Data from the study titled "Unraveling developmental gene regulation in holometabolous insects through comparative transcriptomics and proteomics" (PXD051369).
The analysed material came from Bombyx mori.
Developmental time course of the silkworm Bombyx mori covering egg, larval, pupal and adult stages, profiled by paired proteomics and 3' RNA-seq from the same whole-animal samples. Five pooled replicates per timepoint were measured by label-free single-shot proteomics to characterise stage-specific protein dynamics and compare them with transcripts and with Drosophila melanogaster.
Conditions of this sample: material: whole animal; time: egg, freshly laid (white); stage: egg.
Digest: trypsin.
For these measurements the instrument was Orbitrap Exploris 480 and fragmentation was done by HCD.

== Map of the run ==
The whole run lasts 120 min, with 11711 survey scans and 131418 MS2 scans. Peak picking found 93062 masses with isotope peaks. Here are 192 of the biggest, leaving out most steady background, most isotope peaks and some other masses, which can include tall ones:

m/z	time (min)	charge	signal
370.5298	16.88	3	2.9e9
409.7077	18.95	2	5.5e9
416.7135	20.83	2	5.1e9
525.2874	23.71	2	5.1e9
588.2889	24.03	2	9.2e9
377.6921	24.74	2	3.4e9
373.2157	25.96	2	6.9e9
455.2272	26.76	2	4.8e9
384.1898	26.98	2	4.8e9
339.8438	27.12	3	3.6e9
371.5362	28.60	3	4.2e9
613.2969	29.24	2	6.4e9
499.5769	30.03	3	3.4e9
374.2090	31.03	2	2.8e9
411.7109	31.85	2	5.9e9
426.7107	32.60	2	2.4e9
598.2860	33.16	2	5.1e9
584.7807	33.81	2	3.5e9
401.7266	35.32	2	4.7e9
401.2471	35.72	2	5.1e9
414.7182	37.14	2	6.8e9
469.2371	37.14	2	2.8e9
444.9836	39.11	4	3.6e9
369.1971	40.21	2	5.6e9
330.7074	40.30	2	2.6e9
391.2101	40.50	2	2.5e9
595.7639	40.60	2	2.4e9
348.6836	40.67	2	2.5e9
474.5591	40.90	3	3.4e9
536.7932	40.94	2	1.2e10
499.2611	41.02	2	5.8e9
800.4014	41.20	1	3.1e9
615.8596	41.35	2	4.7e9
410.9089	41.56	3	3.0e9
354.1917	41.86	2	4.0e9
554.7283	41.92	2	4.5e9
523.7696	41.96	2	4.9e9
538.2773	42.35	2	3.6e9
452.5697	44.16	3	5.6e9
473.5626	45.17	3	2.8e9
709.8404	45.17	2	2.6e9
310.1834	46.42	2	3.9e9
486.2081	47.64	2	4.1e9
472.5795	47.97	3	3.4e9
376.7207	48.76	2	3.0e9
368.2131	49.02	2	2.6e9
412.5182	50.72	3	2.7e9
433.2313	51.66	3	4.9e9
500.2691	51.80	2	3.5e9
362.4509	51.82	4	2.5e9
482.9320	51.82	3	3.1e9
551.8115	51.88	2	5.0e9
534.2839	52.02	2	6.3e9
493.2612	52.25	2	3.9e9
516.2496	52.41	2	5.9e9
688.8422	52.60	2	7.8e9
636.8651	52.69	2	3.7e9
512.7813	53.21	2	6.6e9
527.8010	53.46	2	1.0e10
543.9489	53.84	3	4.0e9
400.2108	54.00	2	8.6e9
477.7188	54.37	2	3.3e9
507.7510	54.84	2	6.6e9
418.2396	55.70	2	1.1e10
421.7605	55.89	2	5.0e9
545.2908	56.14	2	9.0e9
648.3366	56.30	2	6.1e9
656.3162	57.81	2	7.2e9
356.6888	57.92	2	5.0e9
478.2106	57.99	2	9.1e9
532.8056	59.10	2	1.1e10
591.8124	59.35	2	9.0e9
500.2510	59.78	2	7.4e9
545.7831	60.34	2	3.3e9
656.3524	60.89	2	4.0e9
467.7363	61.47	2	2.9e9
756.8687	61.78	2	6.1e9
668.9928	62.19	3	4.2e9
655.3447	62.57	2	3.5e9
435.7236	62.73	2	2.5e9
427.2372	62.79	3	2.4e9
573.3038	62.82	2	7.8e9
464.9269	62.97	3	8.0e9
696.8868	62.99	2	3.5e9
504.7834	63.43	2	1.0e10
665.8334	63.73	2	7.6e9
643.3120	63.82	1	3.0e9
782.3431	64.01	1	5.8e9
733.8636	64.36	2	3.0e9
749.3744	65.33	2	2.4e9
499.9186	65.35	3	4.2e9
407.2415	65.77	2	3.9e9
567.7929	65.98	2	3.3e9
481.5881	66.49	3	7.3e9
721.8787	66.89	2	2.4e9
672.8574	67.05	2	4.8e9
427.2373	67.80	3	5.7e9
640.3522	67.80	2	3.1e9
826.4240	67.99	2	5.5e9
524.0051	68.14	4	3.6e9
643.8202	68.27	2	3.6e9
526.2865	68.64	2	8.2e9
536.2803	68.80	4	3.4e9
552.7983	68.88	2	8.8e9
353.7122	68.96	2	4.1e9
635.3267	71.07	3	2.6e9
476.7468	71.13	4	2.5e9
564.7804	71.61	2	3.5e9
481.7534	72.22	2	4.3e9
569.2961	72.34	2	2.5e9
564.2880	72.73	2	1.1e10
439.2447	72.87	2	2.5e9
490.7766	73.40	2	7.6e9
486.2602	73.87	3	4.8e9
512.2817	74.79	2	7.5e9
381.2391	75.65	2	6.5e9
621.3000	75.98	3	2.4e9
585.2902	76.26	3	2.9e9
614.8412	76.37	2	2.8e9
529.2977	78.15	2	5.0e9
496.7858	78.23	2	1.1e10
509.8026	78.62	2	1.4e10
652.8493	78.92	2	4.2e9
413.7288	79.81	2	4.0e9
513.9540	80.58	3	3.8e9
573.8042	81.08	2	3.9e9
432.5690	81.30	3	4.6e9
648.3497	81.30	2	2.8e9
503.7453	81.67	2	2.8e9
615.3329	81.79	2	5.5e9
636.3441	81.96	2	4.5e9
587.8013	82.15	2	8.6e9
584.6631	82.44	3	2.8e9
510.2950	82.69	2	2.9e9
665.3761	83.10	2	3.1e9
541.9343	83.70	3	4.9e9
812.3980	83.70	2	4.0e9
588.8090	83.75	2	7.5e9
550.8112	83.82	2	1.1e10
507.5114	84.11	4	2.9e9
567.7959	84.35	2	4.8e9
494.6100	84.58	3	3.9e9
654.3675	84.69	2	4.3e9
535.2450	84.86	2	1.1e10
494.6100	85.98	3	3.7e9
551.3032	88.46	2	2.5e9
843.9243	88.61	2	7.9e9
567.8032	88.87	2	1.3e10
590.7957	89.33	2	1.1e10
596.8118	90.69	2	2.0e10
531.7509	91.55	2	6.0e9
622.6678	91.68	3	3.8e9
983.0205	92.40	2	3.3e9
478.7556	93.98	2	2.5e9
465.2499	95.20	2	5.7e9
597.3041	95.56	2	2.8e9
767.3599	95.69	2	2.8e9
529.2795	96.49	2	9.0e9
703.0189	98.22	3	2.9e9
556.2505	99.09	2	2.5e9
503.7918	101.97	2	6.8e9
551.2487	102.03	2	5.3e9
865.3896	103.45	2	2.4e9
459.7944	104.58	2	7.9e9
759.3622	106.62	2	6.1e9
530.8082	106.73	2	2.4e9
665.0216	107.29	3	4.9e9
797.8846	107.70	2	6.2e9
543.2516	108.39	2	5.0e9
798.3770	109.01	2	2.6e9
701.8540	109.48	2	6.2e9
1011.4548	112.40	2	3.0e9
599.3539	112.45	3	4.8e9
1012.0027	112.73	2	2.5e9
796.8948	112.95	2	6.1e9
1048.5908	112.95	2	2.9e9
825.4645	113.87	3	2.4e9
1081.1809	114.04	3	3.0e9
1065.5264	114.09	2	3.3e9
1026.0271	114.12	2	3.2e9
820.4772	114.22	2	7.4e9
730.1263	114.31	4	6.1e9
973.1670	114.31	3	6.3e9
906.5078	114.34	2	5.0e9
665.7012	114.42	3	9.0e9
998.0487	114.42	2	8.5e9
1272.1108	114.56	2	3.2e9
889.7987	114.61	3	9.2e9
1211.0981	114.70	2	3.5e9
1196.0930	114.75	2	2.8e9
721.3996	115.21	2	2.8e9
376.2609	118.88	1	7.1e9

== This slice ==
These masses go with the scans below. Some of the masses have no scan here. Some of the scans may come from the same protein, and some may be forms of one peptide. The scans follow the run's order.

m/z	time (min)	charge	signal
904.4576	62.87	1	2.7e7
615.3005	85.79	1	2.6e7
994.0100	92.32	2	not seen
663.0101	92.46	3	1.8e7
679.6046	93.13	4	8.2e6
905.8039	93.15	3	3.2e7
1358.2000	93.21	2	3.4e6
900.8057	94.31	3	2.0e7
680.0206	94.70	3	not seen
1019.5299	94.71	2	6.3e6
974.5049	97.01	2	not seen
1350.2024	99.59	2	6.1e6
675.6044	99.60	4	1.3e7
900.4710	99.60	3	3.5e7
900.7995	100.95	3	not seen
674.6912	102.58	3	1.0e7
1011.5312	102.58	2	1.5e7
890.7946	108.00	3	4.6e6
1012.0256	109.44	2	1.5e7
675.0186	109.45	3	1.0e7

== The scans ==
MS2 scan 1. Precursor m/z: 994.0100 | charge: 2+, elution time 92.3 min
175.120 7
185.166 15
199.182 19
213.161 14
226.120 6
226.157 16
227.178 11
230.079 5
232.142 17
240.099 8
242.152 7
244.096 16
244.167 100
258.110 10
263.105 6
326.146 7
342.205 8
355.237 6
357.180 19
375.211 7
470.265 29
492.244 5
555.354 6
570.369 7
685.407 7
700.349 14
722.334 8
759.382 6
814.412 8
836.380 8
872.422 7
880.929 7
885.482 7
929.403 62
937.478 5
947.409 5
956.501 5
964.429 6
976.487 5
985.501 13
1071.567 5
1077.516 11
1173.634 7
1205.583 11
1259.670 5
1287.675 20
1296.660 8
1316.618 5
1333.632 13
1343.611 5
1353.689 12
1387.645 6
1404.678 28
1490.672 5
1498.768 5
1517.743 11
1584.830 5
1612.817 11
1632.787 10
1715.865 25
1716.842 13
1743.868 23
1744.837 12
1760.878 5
Fragment ions: no assignments
Sequence: none found

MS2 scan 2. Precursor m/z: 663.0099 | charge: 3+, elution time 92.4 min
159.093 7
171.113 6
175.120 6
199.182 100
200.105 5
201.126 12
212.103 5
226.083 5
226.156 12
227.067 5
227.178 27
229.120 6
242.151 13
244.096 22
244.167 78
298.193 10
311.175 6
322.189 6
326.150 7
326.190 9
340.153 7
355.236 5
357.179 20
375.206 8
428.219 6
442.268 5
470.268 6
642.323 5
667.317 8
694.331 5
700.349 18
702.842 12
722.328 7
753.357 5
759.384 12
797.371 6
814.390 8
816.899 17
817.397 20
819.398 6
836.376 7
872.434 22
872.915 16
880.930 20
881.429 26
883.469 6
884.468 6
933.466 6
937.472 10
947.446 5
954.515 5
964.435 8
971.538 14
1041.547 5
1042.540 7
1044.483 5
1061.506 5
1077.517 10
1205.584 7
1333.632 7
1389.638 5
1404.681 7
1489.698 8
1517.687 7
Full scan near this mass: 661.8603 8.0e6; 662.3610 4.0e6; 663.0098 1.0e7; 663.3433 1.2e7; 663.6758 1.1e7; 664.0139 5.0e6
Fragment ions: no assignments
Sequence: none found

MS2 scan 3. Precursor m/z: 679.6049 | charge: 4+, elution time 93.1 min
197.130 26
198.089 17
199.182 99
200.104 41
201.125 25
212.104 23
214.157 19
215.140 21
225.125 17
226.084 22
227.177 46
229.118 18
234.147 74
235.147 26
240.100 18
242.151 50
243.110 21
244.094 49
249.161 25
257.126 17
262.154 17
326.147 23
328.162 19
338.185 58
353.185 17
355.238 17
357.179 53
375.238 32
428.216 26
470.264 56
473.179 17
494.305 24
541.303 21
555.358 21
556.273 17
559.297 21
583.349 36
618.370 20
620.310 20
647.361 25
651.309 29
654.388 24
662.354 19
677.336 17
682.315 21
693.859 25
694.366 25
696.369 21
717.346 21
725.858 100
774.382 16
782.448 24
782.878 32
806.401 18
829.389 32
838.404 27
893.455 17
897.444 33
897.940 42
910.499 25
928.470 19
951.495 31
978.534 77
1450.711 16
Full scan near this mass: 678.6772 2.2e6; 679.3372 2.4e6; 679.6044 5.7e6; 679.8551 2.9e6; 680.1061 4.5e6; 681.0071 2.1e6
Fragment ions:
199.182,a2
200.104,internal AQ
201.125,internal LS
212.104,internal NP
214.157,internal LQ-CO
227.177,b2
229.118,internal DI
234.147,y2
242.151,internal LQ
243.110,internal QN
244.094,internal QD
257.126,internal QQ
326.147,internal NPN
328.162,internal AQQ
355.238,b3
357.179,internal LQD
428.216,internal QDIA
470.264,b4
494.305,y4
555.358,a5
583.349,b5
620.310,y10²⁺
654.388,b6
677.336,y11²⁺
693.859,y12-CH4SO²⁺
694.366,y12-CH4SO²⁺ isotope
696.369,y6
717.346,y12-NH3²⁺
725.858,y12²⁺
782.448,b7
782.878,y13²⁺
838.404,y14-NH3²⁺
910.499,b8
978.534,y8
1450.711,y12
Sequence: ILQDIAQQLQNPNNM[+15.9949]PK[+57.0215]SDFLSK
Match probability: 70%
Other candidates: another sequence or form 30%
Source protein: Vitellogenin (VG, Q27309), if the peptide is right

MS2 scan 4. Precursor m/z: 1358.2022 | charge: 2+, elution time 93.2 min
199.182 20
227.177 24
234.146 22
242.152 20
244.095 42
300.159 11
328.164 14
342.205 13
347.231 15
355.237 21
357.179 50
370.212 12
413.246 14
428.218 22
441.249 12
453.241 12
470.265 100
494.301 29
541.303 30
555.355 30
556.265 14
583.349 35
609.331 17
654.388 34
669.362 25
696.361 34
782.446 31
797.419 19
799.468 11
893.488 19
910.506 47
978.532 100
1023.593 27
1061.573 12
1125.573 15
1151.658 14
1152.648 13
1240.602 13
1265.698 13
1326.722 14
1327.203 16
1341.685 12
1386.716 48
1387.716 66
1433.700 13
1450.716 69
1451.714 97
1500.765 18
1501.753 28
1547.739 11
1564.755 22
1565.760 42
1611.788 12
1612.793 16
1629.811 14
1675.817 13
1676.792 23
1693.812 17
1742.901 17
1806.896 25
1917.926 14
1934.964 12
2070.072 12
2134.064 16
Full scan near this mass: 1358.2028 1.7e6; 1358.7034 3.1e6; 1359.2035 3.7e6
Fragment ions:
199.182,a2
227.177,b2
234.146,y2
242.152,internal LQ
244.095,internal QD
300.159,internal DIA
328.164,internal AQQ
347.231,y3
355.237,b3
357.179,internal LQD
370.212,internal QQL
428.218,internal QDIA
441.249,internal IAQQ
453.241,b4-NH3
470.265,b4
494.301,y4
555.355,a5
583.349,b5
609.331,y5
654.388,b6
696.361,y6
782.446,b7
893.488,b8-NH3
910.506,b8
978.532,y8
1023.593,b9
1061.573,y9-CH4SO
1125.573,y9
1151.658,b10
1265.698,b11
1386.716,y12-CH4SO
1387.716,y12-CH4SO isotope
1450.716,y12
1451.714,y12 isotope
1500.765,y13-CH4SO
1547.739,y13-NH3
1564.755,y13
1565.760,y13 isotope
Sequence: ILQDIAQQLQNPNNM[+15.9949]PK[+57.0215]SDFLSK
Match probability: 75%
Other candidates: another sequence or form 25%
Source protein: Vitellogenin (VG, Q27309), if the peptide is right

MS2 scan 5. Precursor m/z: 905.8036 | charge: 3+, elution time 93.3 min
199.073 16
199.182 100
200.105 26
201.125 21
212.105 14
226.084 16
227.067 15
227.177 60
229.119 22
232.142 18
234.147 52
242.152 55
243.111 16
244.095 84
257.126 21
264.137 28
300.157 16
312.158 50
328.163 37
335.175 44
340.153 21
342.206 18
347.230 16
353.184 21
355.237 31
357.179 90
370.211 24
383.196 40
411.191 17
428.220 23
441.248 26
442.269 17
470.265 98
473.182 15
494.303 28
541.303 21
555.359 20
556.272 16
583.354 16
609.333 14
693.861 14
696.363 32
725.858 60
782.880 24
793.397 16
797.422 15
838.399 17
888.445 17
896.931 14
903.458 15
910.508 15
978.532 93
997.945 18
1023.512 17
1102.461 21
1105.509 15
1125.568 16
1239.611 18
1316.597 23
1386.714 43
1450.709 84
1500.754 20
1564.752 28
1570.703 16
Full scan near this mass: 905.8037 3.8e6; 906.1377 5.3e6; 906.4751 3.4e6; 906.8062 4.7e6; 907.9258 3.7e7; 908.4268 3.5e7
Fragment ions:
199.182,a2
200.105,internal AQ
201.125,internal LS
212.105,internal NP
227.177,b2
229.119,internal DI
234.147,y2
242.152,internal LQ
243.111,internal QN
244.095,internal QD
257.126,internal QQ
300.157,internal DIA
328.163,internal AQQ
347.230,y3
355.237,b3
357.179,internal LQD
370.211,internal QQL
428.220,internal QDIA
441.248,y7²⁺
442.269,a4
470.265,b4
473.182,internal PNNM[+15.9949]
494.303,y4
583.354,b5
609.333,y5
693.861,y12-CH4SO²⁺
696.363,y6
725.858,y12²⁺
782.880,y13²⁺
838.399,y14-NH3²⁺
903.458,y15²⁺
910.508,b8
978.532,y8
1125.568,y9
1239.611,y10
1386.714,y12-CH4SO
1450.709,y12
1500.754,y13-CH4SO
1564.752,y13
Sequence: ILQDIAQQLQNPNNM[+15.9949]PK[+57.0215]SDFLSK
Match probability: 85%
Other candidates: another sequence or form 15%
Source protein: Vitellogenin (VG, Q27309)

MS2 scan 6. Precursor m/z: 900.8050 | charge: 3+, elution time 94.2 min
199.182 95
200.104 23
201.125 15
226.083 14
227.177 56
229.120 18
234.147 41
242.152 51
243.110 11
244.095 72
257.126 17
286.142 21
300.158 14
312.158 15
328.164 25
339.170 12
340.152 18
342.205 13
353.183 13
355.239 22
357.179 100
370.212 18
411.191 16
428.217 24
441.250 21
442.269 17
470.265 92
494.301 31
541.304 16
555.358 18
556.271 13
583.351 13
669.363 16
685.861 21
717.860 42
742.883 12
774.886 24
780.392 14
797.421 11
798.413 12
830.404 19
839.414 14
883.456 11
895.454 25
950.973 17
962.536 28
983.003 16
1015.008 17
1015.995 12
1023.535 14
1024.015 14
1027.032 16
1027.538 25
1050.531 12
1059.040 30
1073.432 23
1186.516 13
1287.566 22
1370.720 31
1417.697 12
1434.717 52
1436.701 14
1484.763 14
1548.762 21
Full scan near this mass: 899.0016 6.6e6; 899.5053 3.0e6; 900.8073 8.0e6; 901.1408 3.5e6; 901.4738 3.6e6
Fragment ions:
199.182,a2
227.177,b2
234.147,y2
300.158,internal DIA
328.164,internal AQQ
355.239,b3
357.179,internal LQD
370.212,internal QQL
428.217,internal QDIA
441.250,internal IAQQ
442.269,a4
470.265,b4
494.301,y4
555.358,a5
583.351,b5
830.404,y14-H2O²⁺
839.414,y14²⁺
950.973,y16-H2O²⁺
1015.008,y17-H2O²⁺
1024.015,y17²⁺
1050.531,y18-H2O²⁺
1417.697,y12-H2O
Sequence: ILQDIAQQLQNPNNMPK[+58.0055]SDFLSK
Match probability: 30%
Other candidates: another sequence or form 70%
Source protein: Vitellogenin (VG, Q27309), if the peptide is right

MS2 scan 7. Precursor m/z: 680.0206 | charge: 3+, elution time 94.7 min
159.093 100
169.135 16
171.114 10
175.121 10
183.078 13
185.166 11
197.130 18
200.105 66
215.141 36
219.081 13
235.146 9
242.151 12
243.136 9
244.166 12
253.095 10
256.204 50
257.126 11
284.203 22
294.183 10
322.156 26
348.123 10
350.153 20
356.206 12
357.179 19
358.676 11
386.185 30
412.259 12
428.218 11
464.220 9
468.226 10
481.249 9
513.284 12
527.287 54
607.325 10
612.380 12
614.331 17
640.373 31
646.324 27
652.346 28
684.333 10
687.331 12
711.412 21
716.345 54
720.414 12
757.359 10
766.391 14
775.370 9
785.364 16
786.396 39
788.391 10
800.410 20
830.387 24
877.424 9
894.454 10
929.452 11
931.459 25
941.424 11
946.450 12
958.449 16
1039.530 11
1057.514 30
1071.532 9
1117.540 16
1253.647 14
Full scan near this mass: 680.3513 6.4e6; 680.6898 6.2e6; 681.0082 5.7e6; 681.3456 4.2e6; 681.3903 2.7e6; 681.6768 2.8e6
Fragment ions:
171.114,b1
244.166,y2
256.204,a2
357.179,internal LQD
358.676,y6²⁺
412.259,b3
428.218,internal QDIA
527.287,b4
612.380,a5
640.373,b5
652.346,y6-CH4SO
711.412,b6
716.345,y6
766.391,y7-CH4SO
830.387,y7
894.454,y8-CH4SO
941.424,y8-NH3
958.449,y8
1071.532,y9
Sequence: [+57.0215]-ILQDIAQQLQNPNNM[+15.9949]PK
Match probability: 80%
Other candidates: [+57.0215]-ILQDIAQQLQNPNNMP[+15.9949]K 5%; another sequence or form 15%
Source protein: Vitellogenin (VG, Q27309)

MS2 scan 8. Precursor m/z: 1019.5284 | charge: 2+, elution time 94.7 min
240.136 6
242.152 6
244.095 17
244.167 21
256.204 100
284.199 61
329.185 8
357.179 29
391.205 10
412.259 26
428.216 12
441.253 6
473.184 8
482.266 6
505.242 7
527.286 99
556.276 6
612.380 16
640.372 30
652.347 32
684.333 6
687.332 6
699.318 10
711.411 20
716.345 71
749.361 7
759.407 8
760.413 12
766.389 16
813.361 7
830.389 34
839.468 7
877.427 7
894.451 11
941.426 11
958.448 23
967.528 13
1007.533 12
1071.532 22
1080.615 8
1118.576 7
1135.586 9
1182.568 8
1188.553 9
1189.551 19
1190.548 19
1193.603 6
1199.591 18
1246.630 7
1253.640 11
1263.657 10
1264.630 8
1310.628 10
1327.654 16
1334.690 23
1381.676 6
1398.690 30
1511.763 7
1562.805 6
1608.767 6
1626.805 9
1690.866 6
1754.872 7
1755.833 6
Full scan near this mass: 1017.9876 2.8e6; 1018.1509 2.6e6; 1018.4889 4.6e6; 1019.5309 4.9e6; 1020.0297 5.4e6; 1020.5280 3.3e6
Fragment ions:
242.152,internal LQ
244.095,internal QD
244.167,y2
256.204,a2
284.199,b2
357.179,internal LQD
391.205,y3
412.259,b3
428.216,internal QDIA
473.184,internal PNNM[+15.9949]
505.242,y4
527.286,b4
612.380,a5
640.372,b5
652.347,y6-CH4SO
699.318,y6-NH3
711.411,b6
716.345,y6
766.389,y7-CH4SO
813.361,y7-NH3
830.389,y7
839.468,b7
894.451,y8-CH4SO
941.426,y8-NH3
958.448,y8
967.528,b8
1007.533,y9-CH4SO
1071.532,y9
1080.615,b9
1182.568,y10-NH3
1199.591,y10
1263.657,y11-CH4SO
1310.628,y11-NH3
1327.654,y11
1334.690,y12-CH4SO
1398.690,y12
1511.763,y13
1562.805,y14-CH4SO
1626.805,y14
1690.866,y15-CH4SO
1754.872,y15
Sequence: [+57.0215]-ILQDIAQQLQNPNNM[+15.9949]PK
Match probability: 70%
Other candidates: another sequence or form 30%
Source protein: Vitellogenin (VG, Q27309), if the peptide is right

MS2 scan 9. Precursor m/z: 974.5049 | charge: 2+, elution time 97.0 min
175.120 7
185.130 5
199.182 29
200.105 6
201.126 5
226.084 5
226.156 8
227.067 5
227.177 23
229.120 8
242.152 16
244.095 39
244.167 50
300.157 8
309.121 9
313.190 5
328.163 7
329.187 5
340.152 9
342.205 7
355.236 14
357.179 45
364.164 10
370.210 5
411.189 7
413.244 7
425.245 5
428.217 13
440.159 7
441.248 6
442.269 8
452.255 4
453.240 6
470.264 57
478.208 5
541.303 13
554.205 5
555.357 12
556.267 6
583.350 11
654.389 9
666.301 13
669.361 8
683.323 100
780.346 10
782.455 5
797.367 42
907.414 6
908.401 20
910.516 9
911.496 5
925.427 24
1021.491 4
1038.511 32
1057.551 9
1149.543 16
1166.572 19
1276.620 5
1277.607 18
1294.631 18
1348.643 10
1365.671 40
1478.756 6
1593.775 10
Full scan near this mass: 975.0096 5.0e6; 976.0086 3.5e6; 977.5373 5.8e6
Fragment ions:
185.130,internal IA
199.182,a2
200.105,internal AQ
201.126,internal DI-CO
226.156,y2-H2O
227.177,b2
229.120,internal DI
242.152,internal LQ
244.095,internal QD
244.167,y2
300.157,internal DIA
309.121,internal PNN[-17.0265]
313.190,internal IAQ
328.163,internal AQQ
355.236,b3
357.179,internal LQD
370.210,internal QQL
428.217,internal QDIA
441.248,internal IAQQ
442.269,a4
452.255,b4-H2O
453.240,b4-NH3
470.264,b4
555.357,a5
583.350,b5
654.389,b6
666.301,y6-NH3
683.323,y6
780.346,y7-NH3
797.367,y7
908.401,y8-NH3
925.427,y8
1021.491,y9-NH3
1038.511,y9
1149.543,y10-NH3
1166.572,y10
1277.607,y11-NH3
1294.631,y11
1348.643,y12-NH3
1365.671,y12
1478.756,y13
1593.775,y14
Sequence: ILQDIAQQLQNPNN[-17.0265]MPK
Match probability: 35%
Other candidates: ILQDIAQQLQNPN[-17.0265]NMPK 35%; another sequence or form 30%
Source protein: Vitellogenin (VG, Q27309), if the peptide is right

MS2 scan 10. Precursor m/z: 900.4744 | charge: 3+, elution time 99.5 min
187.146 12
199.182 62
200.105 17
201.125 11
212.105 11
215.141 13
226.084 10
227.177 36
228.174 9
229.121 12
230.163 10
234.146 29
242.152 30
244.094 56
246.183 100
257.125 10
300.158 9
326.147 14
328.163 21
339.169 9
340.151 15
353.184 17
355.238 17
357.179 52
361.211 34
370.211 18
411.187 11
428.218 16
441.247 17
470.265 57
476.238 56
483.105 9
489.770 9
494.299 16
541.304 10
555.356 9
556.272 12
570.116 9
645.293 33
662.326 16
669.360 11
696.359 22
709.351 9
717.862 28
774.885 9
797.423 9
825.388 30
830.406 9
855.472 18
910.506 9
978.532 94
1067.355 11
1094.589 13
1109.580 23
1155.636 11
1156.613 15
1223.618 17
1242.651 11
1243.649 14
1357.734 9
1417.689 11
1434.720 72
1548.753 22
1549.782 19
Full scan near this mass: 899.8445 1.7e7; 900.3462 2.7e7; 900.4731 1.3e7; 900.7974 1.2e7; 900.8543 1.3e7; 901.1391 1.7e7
Compared with scan 5, the neutral mass is about 15.99 Da lighter. Shared peaks include that scan's b3, b4, b8, y2, y4, y6, y7²⁺ and y8. Shifted by that mass, divided by the ion's charge: that scan's y9 to 1109.580, y10 to 1223.618, y12 to 1434.720, y12²⁺ to 717.862, y13 to 1548.753.
Fragment ions:
199.182,a2
200.105,internal AQ
201.125,internal LS
212.105,internal NP
227.177,b2
229.121,internal DI
234.146,y2
242.152,internal LQ
244.094,internal QD
257.125,internal QQ
300.158,internal DIA
326.147,internal NPN
328.163,internal AQQ
355.238,b3
357.179,internal LQD
370.211,internal QQL
428.218,internal QDIA
441.247,y7²⁺
470.265,b4
489.770,y8²⁺
494.299,y4
696.359,y6
709.351,y12-NH3²⁺
717.862,y12²⁺
774.885,y13²⁺
830.406,y14-NH3²⁺
910.506,b8
978.532,y8
1109.580,y9
1223.618,y10
1417.689,y12-NH3
1434.720,y12
1548.753,y13
Sequence: ILQDIAQQLQNPNNMPK[+57.0215]SDFLSK
Match probability: 85%
Other candidates: another sequence or form 15%
Source protein: Vitellogenin (VG, Q27309)

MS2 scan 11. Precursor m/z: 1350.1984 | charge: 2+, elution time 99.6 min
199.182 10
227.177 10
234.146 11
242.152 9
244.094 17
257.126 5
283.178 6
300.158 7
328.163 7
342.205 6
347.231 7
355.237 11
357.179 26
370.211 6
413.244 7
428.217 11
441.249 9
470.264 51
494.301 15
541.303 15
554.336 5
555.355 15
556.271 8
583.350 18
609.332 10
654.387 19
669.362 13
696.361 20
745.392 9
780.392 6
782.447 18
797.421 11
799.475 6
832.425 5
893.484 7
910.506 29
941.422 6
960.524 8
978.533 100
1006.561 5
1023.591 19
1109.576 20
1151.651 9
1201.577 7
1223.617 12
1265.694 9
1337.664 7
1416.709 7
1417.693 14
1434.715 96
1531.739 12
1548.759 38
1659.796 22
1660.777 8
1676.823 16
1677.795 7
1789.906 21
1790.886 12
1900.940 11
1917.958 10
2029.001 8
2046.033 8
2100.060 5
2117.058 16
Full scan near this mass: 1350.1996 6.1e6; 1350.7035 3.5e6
The same neutral mass as scan 10, in a different charge state and at about the same time. Shared peaks include that scan's y2, y4, y6, y8, y9, y10, y12 and y13.
Fragment ions:
199.182,a2
227.177,b2
234.146,y2
242.152,internal LQ
244.094,internal QD
257.126,internal QQ
283.178,internal PK[+57.0215]
300.158,internal DIA
328.163,internal AQQ
347.231,y3
355.237,b3
357.179,internal LQD
370.211,internal QQL
428.217,internal QDIA
441.249,internal IAQQ
470.264,b4
494.301,y4
555.355,a5
583.350,b5
609.332,y5
654.387,b6
696.361,y6
745.392,internal PK[+57.0215]SDFL
782.447,b7
893.484,b8-NH3
910.506,b8
960.524,y8-H2O
978.533,y8
1006.561,b9-NH3
1023.591,b9
1109.576,y9
1151.651,b10
1223.617,y10
1265.694,b11
1337.664,y11
1416.709,y12-H2O
1417.693,y12-NH3
1434.715,y12
1531.739,y13-NH3
1548.759,y13
1659.796,y14-NH3
1676.823,y14
1789.906,y15
1900.940,y16-NH3
1917.958,y16
2029.001,y17-NH3
2046.033,y17
2117.058,y18
Sequence: ILQDIAQQLQNPNNMPK[+57.0215]SDFLSK
Match probability: 75%
Other candidates: another sequence or form 25%
Source protein: Vitellogenin (VG, Q27309), if the peptide is right

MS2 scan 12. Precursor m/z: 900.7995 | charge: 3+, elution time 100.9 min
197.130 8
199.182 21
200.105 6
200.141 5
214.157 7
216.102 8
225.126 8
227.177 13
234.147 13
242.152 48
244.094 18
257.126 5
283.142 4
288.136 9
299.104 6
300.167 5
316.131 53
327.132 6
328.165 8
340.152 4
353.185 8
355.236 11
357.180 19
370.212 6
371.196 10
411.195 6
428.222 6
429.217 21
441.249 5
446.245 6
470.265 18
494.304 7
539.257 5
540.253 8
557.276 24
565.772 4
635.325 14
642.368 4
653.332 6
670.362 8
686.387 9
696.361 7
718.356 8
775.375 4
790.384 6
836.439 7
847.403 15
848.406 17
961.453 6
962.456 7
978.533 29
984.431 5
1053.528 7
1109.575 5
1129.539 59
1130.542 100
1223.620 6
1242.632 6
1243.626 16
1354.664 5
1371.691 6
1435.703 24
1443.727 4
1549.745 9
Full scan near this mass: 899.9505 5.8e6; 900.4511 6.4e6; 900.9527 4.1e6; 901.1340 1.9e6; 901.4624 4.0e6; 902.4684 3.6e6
Fragment ions: no assignments
Sequence: none found

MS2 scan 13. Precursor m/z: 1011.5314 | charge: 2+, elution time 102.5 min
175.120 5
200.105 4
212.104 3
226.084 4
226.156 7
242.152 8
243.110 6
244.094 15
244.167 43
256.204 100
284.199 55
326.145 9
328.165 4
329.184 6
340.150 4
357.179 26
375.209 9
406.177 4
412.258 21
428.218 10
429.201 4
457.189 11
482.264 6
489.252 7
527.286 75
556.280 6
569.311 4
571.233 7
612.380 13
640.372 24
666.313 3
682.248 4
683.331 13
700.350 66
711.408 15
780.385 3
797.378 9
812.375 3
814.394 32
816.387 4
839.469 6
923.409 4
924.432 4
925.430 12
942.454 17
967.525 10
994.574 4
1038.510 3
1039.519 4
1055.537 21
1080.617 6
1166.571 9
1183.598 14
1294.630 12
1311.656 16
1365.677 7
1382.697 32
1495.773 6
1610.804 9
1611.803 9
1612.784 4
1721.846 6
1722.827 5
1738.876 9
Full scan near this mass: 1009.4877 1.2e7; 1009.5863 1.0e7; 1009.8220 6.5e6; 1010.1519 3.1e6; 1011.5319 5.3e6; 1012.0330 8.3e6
Fragment ions:
200.105,internal AQ
212.104,internal NP
226.156,y2-H2O
242.152,internal LQ
243.110,internal QN
244.094,internal QD
244.167,y2
256.204,a2
284.199,b2
328.165,internal AQQ
357.179,internal LQD
375.209,y3
412.258,b3
428.218,internal QDIA
457.189,internal PNNM
489.252,y4
527.286,b4
612.380,a5
640.372,b5
700.350,y6
711.408,b6
814.394,y7
839.469,b7
925.430,y8-NH3
942.454,y8
967.525,b8
1038.510,y9-NH3
1039.519,y9-NH3 isotope
1055.537,y9
1080.617,b9
1166.571,y10-NH3
1183.598,y10
1294.630,y11-NH3
1311.656,y11
1365.677,y12-NH3
1382.697,y12
1495.773,y13
1610.804,y14
1611.803,y14 isotope
1721.846,y15-NH3
1738.876,y15
Sequence: [+57.0215]-ILQDIAQQLQNPNNMPK
Match probability: 75%
Other candidates: another sequence or form 25%
Source protein: Vitellogenin (VG, Q27309), if the peptide is right

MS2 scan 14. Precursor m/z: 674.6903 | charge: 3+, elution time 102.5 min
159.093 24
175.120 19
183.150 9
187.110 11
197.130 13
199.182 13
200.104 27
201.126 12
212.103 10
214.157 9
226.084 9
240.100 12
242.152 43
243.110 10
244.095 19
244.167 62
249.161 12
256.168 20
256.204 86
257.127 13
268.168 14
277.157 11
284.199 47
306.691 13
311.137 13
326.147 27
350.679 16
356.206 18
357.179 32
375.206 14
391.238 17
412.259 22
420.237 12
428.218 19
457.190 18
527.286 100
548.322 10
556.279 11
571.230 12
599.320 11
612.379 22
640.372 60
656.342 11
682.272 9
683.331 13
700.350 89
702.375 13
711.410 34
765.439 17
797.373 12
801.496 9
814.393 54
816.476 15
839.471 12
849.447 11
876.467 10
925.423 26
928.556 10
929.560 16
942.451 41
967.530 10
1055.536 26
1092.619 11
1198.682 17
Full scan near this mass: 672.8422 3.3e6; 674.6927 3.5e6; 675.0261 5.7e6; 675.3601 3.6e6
Fragment ions:
200.104,internal AQ
212.103,internal NP
214.157,internal LQ-CO
242.152,internal LQ
243.110,internal QN
244.095,internal QD
244.167,y2
256.204,a2
257.127,internal QQ
284.199,b2
326.147,internal NPN
350.679,y6²⁺
357.179,internal LQD
375.206,y3
412.259,b3
428.218,internal QDIA
457.190,internal PNNM
527.286,b4
612.379,a5
640.372,b5
700.350,y6
711.410,b6
797.373,y7-NH3
814.393,y7
839.471,b7
925.423,y8-NH3
942.451,y8
967.530,b8
1055.536,y9
Sequence: [+57.0215]-ILQDIAQQLQNPNNMPK
Match probability: 75%
Other candidates: another sequence or form 25%
Source protein: Vitellogenin (VG, Q27309), if the peptide is right

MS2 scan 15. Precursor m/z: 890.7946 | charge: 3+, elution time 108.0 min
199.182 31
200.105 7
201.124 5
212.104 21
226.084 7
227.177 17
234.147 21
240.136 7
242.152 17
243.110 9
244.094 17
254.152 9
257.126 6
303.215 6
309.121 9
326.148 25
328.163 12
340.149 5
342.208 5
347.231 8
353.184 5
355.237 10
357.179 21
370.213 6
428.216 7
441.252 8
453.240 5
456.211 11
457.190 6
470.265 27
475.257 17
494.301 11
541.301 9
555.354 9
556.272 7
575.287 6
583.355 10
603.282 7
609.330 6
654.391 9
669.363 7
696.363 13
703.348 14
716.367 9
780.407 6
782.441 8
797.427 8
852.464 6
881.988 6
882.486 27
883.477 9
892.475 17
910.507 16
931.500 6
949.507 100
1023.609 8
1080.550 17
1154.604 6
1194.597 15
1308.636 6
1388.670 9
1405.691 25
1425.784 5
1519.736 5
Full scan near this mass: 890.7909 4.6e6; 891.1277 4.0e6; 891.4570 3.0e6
Against scan 10, this peptide measures about 29.04 Da lighter. Shared peaks include that scan's b2, b3, b4, b8, y2, y4 and y6. Moved by the same mass, divided by the ion's charge: scan 10's y8 to 949.507, y8²⁺ to 475.257, y9 to 1080.550, y10 to 1194.597, y12 to 1405.691.
Fragment ions:
199.182,a2
200.105,internal AQ
201.124,internal LS
212.104,internal NP
227.177,b2
234.147,y2
242.152,internal LQ
243.110,internal QN
244.094,internal QD
254.152,internal PK[+27.9949]
257.126,internal QQ
326.148,internal NPN
328.163,internal AQQ
347.231,y3
355.237,b3
357.179,internal LQD
370.213,internal QQL
428.216,internal QDIA
441.252,internal IAQQ
453.240,b4-NH3
456.211,internal PK[+27.9949]SD
457.190,internal PNNM
470.265,b4
475.257,y8²⁺
494.301,y4
555.354,a5
583.355,b5
603.282,internal PK[+27.9949]SDF
609.330,y5
654.391,b6
696.363,y6
703.348,y12²⁺
716.367,internal PK[+27.9949]SDFL
782.441,b7
910.507,b8
931.500,y8-H2O
949.507,y8
1080.550,y9
1194.597,y10
1308.636,y11
1388.670,y12-NH3
1405.691,y12
1519.736,y13
Sequence: ILQDIAQQLQNPNNMPK[+27.9949]SDFLSK
Match probability: 90%
Source protein: Vitellogenin (VG, Q27309)

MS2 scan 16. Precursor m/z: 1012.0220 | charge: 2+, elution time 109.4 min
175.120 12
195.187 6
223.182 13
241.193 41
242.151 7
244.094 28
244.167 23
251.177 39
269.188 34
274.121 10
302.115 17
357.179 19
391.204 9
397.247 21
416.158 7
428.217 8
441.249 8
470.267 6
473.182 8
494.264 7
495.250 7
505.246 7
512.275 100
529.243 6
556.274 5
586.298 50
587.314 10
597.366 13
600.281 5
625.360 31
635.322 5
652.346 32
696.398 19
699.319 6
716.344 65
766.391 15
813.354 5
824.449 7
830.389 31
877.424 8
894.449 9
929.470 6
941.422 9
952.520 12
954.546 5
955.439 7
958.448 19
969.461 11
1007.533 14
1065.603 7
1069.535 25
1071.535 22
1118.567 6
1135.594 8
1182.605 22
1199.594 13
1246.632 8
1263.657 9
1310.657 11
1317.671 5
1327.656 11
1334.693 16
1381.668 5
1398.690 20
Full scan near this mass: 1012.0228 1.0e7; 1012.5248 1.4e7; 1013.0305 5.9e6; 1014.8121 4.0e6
Fragment ions:
241.193,a2
242.151,internal LQ
244.094,internal QD
244.167,y2
251.177,b2-H2O
269.188,b2
357.179,internal LQD
391.204,y3
397.247,b3
428.217,internal QDIA
441.249,y4-CH4SO
470.267,internal LQDI
473.182,internal PNNM[+15.9949]
494.264,b4-H2O
495.250,b4-NH3
505.246,y4
512.275,b4
597.366,a5
625.360,b5
652.346,y6-CH4SO
696.398,b6
699.319,y6-NH3
716.344,y6
766.391,y7-CH4SO
824.449,b7
830.389,y7
894.449,y8-CH4SO
941.422,y8-NH3
952.520,b8
958.448,y8
1007.533,y9-CH4SO
1065.603,b9
1071.535,y9
1135.594,y10-CH4SO
1199.594,y10
1263.657,y11-CH4SO
1327.656,y11
1334.693,y12-CH4SO
1381.668,y12-NH3
1398.690,y12
Sequence: [+42.0106]-ILQDIAQQLQNPNNM[+15.9949]PK
Match probability: 85%
Other candidates: another sequence or form 15%
Source protein: Vitellogenin (VG, Q27309)

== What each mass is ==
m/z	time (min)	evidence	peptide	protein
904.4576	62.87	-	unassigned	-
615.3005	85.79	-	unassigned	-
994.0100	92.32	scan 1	unassigned	-
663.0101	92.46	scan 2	unassigned	-
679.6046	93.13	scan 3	ILQDIAQQLQNPNNM[+15.9949]PK[+57.0215]SDFLSK (uncertain)	VG, if the peptide is right
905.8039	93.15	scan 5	ILQDIAQQLQNPNNM[+15.9949]PK[+57.0215]SDFLSK	VG
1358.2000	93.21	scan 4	ILQDIAQQLQNPNNM[+15.9949]PK[+57.0215]SDFLSK (uncertain)	VG, if the peptide is right
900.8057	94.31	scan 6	ILQDIAQQLQNPNNMPK[+58.0055]SDFLSK (only a guess)	VG, if the peptide is right
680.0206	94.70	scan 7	[+57.0215]-ILQDIAQQLQNPNNM[+15.9949]PK (site uncertain)	VG
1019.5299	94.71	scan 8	[+57.0215]-ILQDIAQQLQNPNNM[+15.9949]PK (uncertain)	VG, if the peptide is right
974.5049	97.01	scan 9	ILQDIAQQLQNPNN[-17.0265]MPK (only a guess)	VG, if the peptide is right
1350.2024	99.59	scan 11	ILQDIAQQLQNPNNMPK[+57.0215]SDFLSK (uncertain)	VG, if the peptide is right
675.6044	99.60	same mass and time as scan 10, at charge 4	ILQDIAQQLQNPNNMPK[+57.0215]SDFLSK	VG
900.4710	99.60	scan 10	ILQDIAQQLQNPNNMPK[+57.0215]SDFLSK	VG
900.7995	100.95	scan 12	unassigned	-
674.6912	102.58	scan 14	[+57.0215]-ILQDIAQQLQNPNNMPK (uncertain)	VG, if the peptide is right
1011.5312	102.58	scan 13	[+57.0215]-ILQDIAQQLQNPNNMPK (uncertain)	VG, if the peptide is right
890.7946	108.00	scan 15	ILQDIAQQLQNPNNMPK[+27.9949]SDFLSK	VG
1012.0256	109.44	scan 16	[+42.0106]-ILQDIAQQLQNPNNM[+15.9949]PK	VG
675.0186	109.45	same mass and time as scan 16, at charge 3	[+42.0106]-ILQDIAQQLQNPNNM[+15.9949]PK	VG

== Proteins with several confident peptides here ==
- Scans 5, 7, 10, 15 and 16: 2 peptides of Vitellogenin (VG, Q27309). These scans cover residues 438-460 of its 1782 residues. Scans 3, 4, 6, 8, 9, 11, 13 and 14 may belong here too.